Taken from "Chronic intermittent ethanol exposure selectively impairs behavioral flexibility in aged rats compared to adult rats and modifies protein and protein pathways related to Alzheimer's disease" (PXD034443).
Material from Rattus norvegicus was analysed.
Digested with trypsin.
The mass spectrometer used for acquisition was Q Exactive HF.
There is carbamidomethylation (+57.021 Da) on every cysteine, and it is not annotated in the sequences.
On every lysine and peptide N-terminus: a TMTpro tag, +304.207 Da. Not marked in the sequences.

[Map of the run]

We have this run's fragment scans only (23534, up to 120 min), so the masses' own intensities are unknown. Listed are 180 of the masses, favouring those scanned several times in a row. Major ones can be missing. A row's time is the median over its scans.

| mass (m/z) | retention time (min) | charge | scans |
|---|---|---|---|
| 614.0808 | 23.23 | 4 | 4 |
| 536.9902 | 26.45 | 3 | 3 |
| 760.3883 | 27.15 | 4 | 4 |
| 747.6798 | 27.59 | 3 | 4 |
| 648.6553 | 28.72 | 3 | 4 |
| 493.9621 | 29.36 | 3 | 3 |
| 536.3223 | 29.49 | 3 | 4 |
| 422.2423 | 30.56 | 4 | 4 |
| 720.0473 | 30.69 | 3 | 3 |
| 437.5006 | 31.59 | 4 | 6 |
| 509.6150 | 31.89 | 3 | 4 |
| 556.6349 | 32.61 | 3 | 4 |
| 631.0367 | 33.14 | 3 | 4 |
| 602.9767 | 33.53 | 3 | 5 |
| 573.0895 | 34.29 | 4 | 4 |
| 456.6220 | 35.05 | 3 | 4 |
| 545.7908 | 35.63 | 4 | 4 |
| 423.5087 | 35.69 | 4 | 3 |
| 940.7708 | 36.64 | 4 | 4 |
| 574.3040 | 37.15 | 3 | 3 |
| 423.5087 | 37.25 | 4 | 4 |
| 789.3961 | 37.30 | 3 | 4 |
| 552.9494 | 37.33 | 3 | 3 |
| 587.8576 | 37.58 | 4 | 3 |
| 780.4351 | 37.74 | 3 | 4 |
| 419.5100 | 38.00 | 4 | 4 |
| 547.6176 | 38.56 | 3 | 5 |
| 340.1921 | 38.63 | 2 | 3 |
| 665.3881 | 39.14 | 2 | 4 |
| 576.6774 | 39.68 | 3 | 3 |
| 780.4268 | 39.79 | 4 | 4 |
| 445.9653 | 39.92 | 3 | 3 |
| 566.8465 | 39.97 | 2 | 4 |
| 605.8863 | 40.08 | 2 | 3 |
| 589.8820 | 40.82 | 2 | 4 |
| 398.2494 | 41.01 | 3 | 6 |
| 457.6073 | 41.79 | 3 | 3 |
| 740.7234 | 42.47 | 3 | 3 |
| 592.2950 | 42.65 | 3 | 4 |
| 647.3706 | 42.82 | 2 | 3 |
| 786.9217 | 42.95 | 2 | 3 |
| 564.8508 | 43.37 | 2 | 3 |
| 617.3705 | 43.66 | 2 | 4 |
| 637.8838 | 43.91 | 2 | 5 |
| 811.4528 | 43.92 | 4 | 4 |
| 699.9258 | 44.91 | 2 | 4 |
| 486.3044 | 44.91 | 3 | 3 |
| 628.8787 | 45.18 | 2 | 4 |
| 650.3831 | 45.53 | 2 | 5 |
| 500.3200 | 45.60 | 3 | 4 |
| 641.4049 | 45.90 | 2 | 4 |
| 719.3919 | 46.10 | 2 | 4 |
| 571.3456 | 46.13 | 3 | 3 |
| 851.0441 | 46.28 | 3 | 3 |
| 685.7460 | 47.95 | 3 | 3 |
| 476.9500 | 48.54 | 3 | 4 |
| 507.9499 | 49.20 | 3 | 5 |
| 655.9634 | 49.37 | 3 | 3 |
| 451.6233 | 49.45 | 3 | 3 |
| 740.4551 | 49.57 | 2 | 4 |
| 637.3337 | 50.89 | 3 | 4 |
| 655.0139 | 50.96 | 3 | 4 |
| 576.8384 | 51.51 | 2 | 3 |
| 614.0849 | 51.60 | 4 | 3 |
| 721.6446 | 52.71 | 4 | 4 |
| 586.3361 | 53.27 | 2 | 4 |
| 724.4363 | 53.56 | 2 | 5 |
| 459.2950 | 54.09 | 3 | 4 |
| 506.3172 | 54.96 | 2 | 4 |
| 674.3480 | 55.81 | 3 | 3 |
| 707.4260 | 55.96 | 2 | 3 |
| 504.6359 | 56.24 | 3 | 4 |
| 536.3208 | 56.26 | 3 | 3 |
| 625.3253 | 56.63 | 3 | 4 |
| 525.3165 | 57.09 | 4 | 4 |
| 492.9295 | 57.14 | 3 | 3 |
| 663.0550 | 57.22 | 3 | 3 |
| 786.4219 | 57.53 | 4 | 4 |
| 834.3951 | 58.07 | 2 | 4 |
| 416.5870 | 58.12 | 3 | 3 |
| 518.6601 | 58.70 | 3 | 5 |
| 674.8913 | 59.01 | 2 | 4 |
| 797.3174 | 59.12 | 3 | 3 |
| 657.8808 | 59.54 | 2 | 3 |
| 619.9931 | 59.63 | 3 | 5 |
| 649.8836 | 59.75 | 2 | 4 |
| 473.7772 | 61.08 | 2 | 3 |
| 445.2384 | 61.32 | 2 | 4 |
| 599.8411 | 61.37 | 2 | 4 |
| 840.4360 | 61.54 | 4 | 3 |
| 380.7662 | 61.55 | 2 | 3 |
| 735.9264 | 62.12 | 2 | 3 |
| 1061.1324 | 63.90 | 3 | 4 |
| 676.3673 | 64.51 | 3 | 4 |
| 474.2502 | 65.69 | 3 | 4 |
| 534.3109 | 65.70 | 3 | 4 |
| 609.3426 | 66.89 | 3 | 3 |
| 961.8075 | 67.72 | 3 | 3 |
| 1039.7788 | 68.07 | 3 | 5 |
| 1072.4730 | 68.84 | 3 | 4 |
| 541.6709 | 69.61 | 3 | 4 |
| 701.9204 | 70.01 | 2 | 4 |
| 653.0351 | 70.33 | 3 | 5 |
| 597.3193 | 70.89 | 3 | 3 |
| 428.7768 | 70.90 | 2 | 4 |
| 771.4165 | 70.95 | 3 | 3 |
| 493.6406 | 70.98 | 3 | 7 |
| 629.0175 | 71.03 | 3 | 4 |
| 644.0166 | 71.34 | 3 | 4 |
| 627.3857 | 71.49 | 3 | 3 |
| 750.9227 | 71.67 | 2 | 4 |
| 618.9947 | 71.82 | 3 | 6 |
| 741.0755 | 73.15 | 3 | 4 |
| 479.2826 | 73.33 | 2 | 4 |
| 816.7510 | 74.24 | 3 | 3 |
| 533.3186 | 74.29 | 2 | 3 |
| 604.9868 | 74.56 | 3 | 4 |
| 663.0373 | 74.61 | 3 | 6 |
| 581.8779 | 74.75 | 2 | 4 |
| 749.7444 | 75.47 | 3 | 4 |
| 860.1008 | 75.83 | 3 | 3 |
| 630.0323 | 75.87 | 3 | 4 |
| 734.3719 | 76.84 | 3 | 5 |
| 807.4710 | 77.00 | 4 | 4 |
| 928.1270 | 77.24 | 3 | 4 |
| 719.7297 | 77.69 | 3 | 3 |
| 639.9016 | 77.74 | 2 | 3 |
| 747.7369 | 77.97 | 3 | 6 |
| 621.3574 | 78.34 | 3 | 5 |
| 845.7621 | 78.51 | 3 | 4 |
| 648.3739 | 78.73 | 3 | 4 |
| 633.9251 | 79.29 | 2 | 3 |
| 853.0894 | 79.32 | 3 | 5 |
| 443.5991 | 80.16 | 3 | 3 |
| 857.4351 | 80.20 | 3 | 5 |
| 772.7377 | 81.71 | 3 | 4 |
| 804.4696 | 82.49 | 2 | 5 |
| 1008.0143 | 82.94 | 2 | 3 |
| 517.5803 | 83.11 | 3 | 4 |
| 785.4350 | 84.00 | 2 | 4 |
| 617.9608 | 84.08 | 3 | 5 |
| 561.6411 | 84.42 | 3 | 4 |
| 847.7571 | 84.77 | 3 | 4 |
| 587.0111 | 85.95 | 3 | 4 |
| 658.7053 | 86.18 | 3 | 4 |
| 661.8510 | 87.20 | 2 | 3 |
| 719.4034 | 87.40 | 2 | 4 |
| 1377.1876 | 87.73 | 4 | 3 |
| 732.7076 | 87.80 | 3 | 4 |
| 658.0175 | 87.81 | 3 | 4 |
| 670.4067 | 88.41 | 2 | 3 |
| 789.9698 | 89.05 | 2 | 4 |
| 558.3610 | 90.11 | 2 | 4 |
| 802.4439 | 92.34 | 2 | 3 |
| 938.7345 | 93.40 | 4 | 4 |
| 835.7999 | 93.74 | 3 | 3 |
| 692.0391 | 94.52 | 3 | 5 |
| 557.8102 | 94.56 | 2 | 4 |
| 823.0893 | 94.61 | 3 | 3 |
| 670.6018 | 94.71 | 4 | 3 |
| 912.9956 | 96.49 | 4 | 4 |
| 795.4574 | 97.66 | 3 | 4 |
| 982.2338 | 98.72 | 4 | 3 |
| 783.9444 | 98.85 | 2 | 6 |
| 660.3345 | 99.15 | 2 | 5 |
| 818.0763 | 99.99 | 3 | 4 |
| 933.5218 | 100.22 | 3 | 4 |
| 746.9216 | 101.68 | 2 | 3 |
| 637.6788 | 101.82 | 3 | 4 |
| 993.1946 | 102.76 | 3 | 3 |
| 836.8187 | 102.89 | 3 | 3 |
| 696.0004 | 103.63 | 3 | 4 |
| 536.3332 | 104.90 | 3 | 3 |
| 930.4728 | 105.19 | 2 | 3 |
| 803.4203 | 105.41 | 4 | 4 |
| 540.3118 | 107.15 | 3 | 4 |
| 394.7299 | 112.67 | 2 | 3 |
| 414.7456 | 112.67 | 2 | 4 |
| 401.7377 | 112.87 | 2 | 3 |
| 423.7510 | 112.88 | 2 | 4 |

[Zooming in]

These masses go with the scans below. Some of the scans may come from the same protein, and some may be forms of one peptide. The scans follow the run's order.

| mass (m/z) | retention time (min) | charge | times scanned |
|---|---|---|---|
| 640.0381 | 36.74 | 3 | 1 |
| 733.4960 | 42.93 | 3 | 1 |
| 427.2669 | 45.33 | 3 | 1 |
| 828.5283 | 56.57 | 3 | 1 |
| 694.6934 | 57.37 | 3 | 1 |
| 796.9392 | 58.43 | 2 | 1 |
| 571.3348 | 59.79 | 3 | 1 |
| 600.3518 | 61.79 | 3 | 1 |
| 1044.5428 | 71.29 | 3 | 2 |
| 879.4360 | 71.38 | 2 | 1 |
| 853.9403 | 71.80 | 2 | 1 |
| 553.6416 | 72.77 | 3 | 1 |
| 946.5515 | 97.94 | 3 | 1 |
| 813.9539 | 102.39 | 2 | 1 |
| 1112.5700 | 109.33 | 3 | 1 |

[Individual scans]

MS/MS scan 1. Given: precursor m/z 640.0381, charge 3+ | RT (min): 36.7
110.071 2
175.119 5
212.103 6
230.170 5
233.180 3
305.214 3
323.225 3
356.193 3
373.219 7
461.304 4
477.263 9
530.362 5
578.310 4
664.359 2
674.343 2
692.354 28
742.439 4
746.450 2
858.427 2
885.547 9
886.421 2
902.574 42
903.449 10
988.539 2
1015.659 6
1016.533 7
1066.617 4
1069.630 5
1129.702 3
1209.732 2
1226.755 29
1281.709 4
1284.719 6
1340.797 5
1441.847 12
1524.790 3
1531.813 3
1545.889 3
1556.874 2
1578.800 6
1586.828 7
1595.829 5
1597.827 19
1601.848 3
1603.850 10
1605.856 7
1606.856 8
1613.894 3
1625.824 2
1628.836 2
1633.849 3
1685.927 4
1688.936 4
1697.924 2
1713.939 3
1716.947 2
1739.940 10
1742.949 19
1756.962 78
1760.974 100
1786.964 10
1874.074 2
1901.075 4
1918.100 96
First choice: GDTNPNIPKPTR, 99%
Assigned peaks:
y_1	175.119
whole tag	305.214
y_3-NH3	356.193
y_3	373.219
b_2	477.263
b_3	578.310
a_4	664.359
b_4-H2O	674.343
b_4	692.354
y_5-NH3	885.547
b_6-NH3	886.421
y_5	902.574
b_6	903.449
a_7	988.539
y_6	1015.659
b_7	1016.533
y_7	1129.702
y_8-NH3	1209.732
y_8	1226.755
y_9	1340.797
y_10	1441.847
b_9	1545.889
y_11	1556.874
p	1918.100

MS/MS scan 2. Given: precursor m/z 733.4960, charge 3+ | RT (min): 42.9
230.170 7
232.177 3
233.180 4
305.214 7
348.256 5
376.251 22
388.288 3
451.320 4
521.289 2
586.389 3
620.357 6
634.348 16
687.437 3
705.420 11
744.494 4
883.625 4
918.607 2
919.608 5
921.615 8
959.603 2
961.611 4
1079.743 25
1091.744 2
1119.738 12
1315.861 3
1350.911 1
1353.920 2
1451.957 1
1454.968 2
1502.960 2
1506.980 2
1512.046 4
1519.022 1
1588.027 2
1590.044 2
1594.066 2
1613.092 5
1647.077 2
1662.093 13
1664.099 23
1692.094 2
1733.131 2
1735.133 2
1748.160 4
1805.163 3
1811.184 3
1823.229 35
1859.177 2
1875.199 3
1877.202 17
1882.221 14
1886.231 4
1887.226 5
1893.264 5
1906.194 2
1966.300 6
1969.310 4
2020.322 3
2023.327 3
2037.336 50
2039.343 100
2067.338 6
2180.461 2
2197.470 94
First choice: APLTKPVKK, 99%
Assigned peaks:
whole tag	305.214
a_1	348.256
b_1	376.251
y_1	451.320
b_3	586.389
b_4	687.437
internal PLTK	744.494
y_2	883.625
y_4	1079.743
a_5	1091.744
b_5	1119.738
b_7	1315.861
y_5	1512.046
y_6	1613.092
b_8	1748.160
y_8	1823.229

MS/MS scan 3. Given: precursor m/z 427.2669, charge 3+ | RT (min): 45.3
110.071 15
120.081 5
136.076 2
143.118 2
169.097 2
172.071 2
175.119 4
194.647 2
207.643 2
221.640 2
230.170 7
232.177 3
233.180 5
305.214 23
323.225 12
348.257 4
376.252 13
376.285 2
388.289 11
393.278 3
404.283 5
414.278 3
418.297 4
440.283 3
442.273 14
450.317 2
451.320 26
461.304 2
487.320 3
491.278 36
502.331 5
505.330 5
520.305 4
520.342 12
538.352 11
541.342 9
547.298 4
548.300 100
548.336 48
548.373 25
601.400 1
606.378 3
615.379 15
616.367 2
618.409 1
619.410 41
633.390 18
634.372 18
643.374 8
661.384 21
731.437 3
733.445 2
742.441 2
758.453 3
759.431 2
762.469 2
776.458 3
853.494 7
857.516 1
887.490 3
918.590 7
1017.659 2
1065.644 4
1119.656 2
First choice: EGGLPAK, 75%
Assigned peaks:
whole tag	305.214
y_1	451.320
b_2	491.278
y_2-NH3	505.330
a_3	520.305
b_3	548.300
y_3-H2O	601.400
y_3	619.410
a_4	633.390
b_4-H2O	643.374
b_4	661.384

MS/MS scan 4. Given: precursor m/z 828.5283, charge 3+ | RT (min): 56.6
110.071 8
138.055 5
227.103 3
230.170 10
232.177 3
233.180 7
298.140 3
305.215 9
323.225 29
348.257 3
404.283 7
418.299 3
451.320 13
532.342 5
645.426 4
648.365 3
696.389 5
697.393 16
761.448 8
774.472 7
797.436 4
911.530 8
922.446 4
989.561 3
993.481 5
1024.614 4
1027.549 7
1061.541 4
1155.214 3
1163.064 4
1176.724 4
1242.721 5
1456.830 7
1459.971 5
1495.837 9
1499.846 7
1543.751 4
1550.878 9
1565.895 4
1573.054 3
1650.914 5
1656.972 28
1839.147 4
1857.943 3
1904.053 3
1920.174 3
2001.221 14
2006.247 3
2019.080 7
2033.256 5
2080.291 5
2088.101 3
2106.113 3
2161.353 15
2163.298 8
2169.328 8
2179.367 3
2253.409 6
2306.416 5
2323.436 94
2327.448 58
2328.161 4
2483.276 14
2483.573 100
First choice: unidentified

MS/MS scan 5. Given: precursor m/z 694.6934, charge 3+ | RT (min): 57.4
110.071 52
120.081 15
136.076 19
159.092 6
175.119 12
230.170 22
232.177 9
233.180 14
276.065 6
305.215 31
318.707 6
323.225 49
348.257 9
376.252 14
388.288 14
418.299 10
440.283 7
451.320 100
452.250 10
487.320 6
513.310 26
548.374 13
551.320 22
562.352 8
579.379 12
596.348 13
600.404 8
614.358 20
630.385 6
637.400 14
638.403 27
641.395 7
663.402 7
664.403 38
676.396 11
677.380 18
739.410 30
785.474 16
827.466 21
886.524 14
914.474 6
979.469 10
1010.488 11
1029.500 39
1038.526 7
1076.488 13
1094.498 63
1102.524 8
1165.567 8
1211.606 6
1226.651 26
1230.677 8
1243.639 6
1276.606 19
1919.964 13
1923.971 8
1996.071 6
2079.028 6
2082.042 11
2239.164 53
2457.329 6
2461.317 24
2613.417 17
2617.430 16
First choice: M[Oxidation]VIYCDQICQK, 99%
Assigned peaks:
imm Y	136.076
whole tag	305.215
y_1	451.320
b_1	452.250
b_2-CH4SO	487.320
b_2	551.320
y_2-NH3	562.352
y_2	579.379
b_3-CH4SO	600.404
b_3	664.403
y_3	739.410
b_4	827.466
b_6-CH4SO	1038.526
b_6	1102.524

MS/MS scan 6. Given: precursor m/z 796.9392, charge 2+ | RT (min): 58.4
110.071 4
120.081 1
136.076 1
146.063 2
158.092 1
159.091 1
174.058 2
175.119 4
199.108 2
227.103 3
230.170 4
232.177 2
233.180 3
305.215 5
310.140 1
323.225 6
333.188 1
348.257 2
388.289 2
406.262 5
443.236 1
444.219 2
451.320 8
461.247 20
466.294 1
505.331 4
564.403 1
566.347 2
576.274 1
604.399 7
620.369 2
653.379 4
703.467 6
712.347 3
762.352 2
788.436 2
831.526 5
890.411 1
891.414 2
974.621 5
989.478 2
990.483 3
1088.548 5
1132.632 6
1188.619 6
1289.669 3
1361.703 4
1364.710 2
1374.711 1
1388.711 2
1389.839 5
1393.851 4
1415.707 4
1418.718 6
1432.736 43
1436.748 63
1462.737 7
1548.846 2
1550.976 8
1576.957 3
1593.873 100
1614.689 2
First choice: TVVVQWDQGTR, 99%
Assigned peaks:
y_1-NH3	158.092
imm W	159.091
y_1	175.119
whole tag	305.215
y_3	333.188
b_1	406.262
y_4-H2O	443.236
y_4-NH3	444.219
y_4	461.247
b_2	505.331
y_5	576.274
b_3	604.399
b_4	703.467
y_6	762.352
b_5	831.526
y_7	890.411
y_7 isotope	891.414
y_8	989.478
y_9	1088.548
b_7	1132.632

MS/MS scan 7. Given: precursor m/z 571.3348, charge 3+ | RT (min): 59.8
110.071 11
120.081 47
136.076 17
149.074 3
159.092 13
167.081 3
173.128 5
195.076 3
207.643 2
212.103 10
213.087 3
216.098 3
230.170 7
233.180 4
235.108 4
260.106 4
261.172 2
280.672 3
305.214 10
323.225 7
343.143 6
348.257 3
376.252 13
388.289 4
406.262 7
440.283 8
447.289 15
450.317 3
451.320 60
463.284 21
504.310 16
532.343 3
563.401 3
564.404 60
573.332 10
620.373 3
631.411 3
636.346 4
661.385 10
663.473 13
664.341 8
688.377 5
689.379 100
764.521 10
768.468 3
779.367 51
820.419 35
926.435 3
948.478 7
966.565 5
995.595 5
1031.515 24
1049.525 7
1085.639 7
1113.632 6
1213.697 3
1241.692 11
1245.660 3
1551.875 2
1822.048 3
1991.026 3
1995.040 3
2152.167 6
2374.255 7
First choice: TGPEMQTVLK, 99%
Assigned peaks:
internal MQ	260.106
whole tag	305.214
b_1	406.262
y_1	451.320
b_2	463.284
a_3	532.343
y_2	564.404
a_4	661.385
y_3	663.473
b_4	689.379
y_4	764.521
b_5	820.419
b_6	948.478
b_7-H2O	1031.515
b_7	1049.525

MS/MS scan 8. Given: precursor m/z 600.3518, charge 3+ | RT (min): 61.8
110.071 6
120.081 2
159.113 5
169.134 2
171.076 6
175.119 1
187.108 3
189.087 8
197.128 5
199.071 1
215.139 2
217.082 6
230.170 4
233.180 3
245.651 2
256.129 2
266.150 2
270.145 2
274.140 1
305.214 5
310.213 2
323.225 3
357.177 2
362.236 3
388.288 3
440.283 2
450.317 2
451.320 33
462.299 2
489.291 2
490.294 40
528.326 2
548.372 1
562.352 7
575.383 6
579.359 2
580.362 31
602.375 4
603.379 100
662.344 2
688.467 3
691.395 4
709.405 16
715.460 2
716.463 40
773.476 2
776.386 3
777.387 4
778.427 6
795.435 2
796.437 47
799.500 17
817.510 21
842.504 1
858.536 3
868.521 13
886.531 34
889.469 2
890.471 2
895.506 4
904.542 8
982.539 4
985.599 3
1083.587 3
First choice: GQLLTSVSEEK, 99%
Assigned peaks:
internal SV-CO	159.113
internal TS-H2O	171.076
internal SV	187.108
internal TS	189.087
internal LT-H2O	197.128
internal SE-H2O	199.071
internal LT	215.139
internal SE	217.082
internal SVS-H2O	256.129
internal SVS	274.140
whole tag	305.214
b_1	362.236
y_1	451.320
a_2	462.299
b_2	490.294
y_2-H2O	562.352
a_3	575.383
y_2	580.362
b_3	603.379
a_4	688.467
y_3-H2O	691.395
y_3	709.405
b_4	716.463
y_4-H2O	778.427
y_4	796.437
b_5-H2O	799.500
b_5	817.510
b_6-H2O	886.531
y_5	895.506
b_6	904.542
y_6	982.539
b_7-H2O	985.599
y_7	1083.587

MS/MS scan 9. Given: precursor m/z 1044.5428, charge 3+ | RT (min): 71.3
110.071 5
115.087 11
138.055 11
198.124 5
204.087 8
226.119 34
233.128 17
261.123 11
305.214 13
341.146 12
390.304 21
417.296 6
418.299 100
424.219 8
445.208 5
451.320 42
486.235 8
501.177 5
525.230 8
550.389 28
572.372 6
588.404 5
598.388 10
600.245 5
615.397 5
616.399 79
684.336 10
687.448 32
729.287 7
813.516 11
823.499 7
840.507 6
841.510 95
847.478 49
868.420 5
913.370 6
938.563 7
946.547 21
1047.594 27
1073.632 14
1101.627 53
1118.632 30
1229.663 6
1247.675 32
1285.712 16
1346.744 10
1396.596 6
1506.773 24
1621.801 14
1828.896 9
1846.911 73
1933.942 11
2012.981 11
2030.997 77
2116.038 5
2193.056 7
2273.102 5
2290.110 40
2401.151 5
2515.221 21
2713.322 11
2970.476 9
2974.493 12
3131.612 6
First choice: LPTPQPYPSPQDCVEATVCHVK, 99%
Assigned peaks:
imm H	110.071
internal PQ-CO	198.124
internal PQ	226.119
internal PY-CO	233.128
internal PY	261.123
whole tag	305.214
internal PQD	341.146
a_1	390.304
b_1	418.299
internal PTPQ	424.219
internal PYPS	445.208
y_1	451.320
internal PQPY	486.235
internal PQDC	501.177
internal PSPQD	525.230
y_2	550.389
a_3	588.404
b_3-H2O	598.388
internal PQDCV	600.245
b_3	616.399
internal PTPQPY	684.336
y_3	687.448
internal PQDCVE	729.287
a_5	813.516
b_5-H2O	823.499
b_5	841.510
y_4	847.478
b_6	938.563
y_5	946.547
y_6	1047.594
a_7	1073.632
b_7	1101.627
y_7	1118.632
y_8-H2O	1229.663
y_8	1247.675
b_9	1285.712
y_9	1346.744
y_10	1506.773
y_11	1621.801
y_13-H2O	1828.896
y_13	1846.911
y_14	1933.942
y_15-H2O	2012.981
y_15	2030.997
y_17-H2O	2273.102
y_18-H2O	2401.151
p	3131.612

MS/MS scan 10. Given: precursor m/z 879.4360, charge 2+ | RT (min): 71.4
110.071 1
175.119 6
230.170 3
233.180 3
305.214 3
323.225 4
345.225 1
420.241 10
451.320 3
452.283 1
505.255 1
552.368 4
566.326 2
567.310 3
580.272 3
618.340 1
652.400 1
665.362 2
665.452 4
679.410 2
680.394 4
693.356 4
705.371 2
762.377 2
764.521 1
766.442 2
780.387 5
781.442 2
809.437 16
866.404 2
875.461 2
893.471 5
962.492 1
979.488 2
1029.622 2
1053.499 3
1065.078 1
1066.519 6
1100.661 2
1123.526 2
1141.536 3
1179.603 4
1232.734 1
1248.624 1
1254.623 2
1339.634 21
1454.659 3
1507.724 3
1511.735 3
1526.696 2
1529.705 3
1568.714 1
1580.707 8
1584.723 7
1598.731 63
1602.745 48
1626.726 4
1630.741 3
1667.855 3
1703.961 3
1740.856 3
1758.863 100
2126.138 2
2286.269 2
First choice: DCLSLCSLCAVR, 90%
Assigned peaks:
y_1	175.119
whole tag	305.214
y_3	345.225
b_1	420.241
y_4	505.255
b_2	580.272
y_5	618.340
a_3	665.362
b_3	693.356
y_6	705.371
b_4-H2O	762.377
b_4	780.387
b_5-H2O	875.461
b_5	893.471
b_6	1053.499

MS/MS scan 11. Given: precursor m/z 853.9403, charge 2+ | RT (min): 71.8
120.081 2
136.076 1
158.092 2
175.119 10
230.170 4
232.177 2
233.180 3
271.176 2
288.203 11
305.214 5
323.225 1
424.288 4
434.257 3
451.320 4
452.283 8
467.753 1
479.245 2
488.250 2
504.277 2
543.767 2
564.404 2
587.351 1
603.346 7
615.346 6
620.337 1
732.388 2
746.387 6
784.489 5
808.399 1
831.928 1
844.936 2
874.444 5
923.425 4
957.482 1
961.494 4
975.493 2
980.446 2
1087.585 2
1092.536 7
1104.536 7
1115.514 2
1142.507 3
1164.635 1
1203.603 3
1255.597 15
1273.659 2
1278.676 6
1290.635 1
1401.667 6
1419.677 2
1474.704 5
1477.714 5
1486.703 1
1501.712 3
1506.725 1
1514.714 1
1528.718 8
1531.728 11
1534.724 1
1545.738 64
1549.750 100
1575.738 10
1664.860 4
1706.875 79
First choice: FYMQTEVSELR, 99%
Assigned peaks:
imm F	120.081
imm Y	136.076
y_1-NH3	158.092
y_1	175.119
y_2-NH3	271.176
y_2	288.203
whole tag	305.214
a_1	424.288
b_1	452.283
y_4	504.277
a_2	587.351
y_5	603.346
b_2	615.346
y_6	732.388
b_3	746.387
p-H2O++	844.936
b_4	874.444
b_5-H2O	957.482
y_8	961.494
b_5	975.493
y_9	1092.536
b_6	1104.536
b_7	1203.603
y_10	1255.597
b_8	1290.635
b_9-H2O	1401.667
b_9	1419.677
p	1706.875

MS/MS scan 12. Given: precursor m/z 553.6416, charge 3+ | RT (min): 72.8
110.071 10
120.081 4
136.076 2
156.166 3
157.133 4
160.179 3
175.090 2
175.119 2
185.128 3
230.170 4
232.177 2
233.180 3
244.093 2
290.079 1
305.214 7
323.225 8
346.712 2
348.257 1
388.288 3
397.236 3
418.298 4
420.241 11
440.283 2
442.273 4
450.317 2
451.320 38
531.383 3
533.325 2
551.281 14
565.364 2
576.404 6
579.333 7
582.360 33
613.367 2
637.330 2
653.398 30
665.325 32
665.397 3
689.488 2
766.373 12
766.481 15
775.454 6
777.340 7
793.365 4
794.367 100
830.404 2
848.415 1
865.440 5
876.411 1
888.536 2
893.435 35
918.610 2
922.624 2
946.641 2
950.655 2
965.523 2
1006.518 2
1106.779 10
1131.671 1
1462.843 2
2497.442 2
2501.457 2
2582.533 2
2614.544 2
First choice: DMNEVLAMK, 99%
Assigned peaks:
internal LA-CO	157.133
internal LA	185.128
internal NE	244.093
whole tag	305.214
b_1	420.241
y_1	451.320
b_2	551.281
y_2	582.360
a_3	637.330
y_3	653.398
b_3	665.325
a_4	766.373
y_4	766.481
b_4-NH3	777.340
b_4	794.367
a_5	865.440
b_5-NH3	876.411
b_5	893.435
b_6	1006.518

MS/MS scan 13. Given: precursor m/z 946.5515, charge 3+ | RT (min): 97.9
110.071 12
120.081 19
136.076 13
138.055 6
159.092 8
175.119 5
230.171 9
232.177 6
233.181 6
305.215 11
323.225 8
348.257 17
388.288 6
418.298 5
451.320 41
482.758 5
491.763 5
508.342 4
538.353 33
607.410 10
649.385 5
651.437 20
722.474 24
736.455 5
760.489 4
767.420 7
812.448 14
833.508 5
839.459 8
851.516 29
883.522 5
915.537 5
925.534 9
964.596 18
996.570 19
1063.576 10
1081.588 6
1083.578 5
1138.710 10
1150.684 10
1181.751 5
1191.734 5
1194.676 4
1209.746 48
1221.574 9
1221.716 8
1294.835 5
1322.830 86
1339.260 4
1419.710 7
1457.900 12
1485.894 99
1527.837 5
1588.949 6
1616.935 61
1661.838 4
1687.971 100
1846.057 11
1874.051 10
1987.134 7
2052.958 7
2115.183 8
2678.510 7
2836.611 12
First choice: KGAVSSALYMAWLEALSK, 99%
Assigned peaks:
imm Y	136.076
imm W	159.092
whole tag	305.215
y_1	451.320
y_2	538.353
y_3	651.437
y_4	722.474
y_5-H2O	833.508
y_5	851.516
y_6	964.596
b_6	1138.710
y_7	1150.684
a_7	1181.751
b_7-H2O	1191.734
b_7	1209.746
y_8	1221.716
a_8	1294.835
b_8	1322.830
a_9	1457.900
b_9	1485.894
a_10	1588.949
b_10	1616.935
b_11	1687.971
a_12	1846.057
b_12	1874.051
b_13	1987.134

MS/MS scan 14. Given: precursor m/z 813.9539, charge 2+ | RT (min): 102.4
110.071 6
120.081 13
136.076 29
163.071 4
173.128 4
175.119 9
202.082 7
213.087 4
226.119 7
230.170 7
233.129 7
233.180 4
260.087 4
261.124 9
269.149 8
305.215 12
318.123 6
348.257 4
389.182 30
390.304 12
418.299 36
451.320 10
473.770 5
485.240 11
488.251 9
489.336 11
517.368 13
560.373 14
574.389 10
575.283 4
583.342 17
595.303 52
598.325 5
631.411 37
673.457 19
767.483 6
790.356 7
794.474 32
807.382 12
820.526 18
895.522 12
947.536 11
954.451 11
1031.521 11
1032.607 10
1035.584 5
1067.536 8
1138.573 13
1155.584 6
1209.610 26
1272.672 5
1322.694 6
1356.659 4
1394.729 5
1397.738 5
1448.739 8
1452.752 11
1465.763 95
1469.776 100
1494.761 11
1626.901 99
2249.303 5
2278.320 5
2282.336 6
First choice: LAALFPDLFCR, 99%
Assigned peaks:
imm F	120.081
y_1	175.119
whole tag	305.215
y_2-NH3	318.123
a_1	390.304
b_1	418.299
b_2	489.336
b_3	560.373
y_4	595.303
b_4	673.457
y_6-NH3	790.356
y_6	807.382
b_5	820.526
y_7	954.451
b_7	1032.607
y_8	1067.536
y_9	1138.573
y_10	1209.610
p	1626.901

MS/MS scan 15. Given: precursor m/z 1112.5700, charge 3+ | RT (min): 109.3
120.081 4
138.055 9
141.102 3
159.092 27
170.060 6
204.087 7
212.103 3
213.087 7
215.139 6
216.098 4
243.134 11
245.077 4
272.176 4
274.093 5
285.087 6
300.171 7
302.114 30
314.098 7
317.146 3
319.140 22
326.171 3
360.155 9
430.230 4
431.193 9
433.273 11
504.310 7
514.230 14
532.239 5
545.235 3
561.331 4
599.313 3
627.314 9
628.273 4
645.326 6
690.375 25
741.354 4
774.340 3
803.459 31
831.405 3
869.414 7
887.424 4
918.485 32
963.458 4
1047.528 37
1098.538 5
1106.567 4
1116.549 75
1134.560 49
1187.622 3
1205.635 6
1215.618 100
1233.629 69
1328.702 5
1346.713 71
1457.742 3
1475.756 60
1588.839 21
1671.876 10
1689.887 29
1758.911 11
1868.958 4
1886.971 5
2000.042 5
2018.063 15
First choice: QAGELDESVLELTSQILGANPDFATLWN, 99%
Assigned peaks:
imm F	120.081
imm W	159.092
internal NP	212.103
internal PD	213.087
internal LT	215.139
internal SQ	216.098
internal EL	243.134
internal DE	245.077
internal LW-CO	272.176
internal LW	300.171
y_2-NH3	302.114
internal TSQ	317.146
y_2	319.140
internal PDF	360.155
internal LTSQ	430.230
internal PDFA	431.193
b_1	433.273
b_2	504.310
internal PDFAT	532.239
b_3	561.331
internal PDFATL	645.326
b_4	690.375
b_5	803.459
b_6	918.485
y_8	963.458
b_7	1047.528
p-H2O+++	1106.567
b_8-H2O	1116.549
b_8	1134.560
a_9	1205.635
b_9-H2O	1215.618
b_9	1233.629
b_10-H2O	1328.702
b_10	1346.713
b_11-H2O	1457.742
b_11	1475.756
b_12	1588.839
b_13-H2O	1671.876
b_13	1689.887
b_14-H2O	1758.911
b_15-H2O	1886.971
b_16-H2O	2000.042
b_16	2018.063

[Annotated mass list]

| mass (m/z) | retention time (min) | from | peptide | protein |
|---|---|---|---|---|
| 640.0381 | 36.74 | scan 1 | GDTNPNIPKPTR | Cpt1a |
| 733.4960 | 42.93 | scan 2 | APLTKPVKK | Cend1 |
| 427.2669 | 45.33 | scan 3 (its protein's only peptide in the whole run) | EGGLPAK (uncertain) | Bod1l1, if the peptide is right (rests on one peptide) |
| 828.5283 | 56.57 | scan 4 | unknown | - |
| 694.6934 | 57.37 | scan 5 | M[Oxidation]VIYCDQICQK | Ankmy2 |
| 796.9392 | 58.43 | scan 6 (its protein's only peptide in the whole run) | TVVVQWDQGTR | Mib2 (rests on one peptide) |
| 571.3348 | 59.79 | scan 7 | TGPEMQTVLK | Minpp1 |
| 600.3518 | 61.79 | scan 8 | GQLLTSVSEEK | Pdyn |
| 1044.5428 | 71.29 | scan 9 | LPTPQPYPSPQDCVEATVCHVK | Aifm3 |
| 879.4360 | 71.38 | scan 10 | DCLSLCSLCAVR | Pdyn |
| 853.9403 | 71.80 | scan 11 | FYMQTEVSELR | Aifm3 |
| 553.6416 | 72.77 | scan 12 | DMNEVLAMK | Ankmy2 |
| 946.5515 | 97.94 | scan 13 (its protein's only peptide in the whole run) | KGAVSSALYMAWLEALSK | Slc12a2 (rests on one peptide) |
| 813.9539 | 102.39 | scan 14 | LAALFPDLFCR | Minpp1 |
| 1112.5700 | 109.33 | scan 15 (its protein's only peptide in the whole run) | QAGELDESVLELTSQILGANPDFATLWN | Rabggta (rests on one peptide) |

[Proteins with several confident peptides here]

- Scans 5 and 12: 2 peptides of Ankyrin repeat and MYND domain-containing protein 2 (Ankmy2, A0A0G2K8N6). These scans cover residues 213-221 and 337-347 of its 436 residues.
- Scans 7 and 14: 2 peptides of Multiple inositol polyphosphate phosphatase 1 (Minpp1, O35217). These scans cover residues 155-165 and 248-257 of its 481 residues.
- Scans 8 and 10: 2 peptides of Proenkephalin-B (Pdyn, P06300). These scans cover residues 22-33 and 110-120 of its 248 residues.
- Scans 9 and 11: 2 peptides of Apoptosis-inducing factor 3 (Aifm3, D3ZF03). These scans cover residues 55-76 and 390-400 of its 604 residues.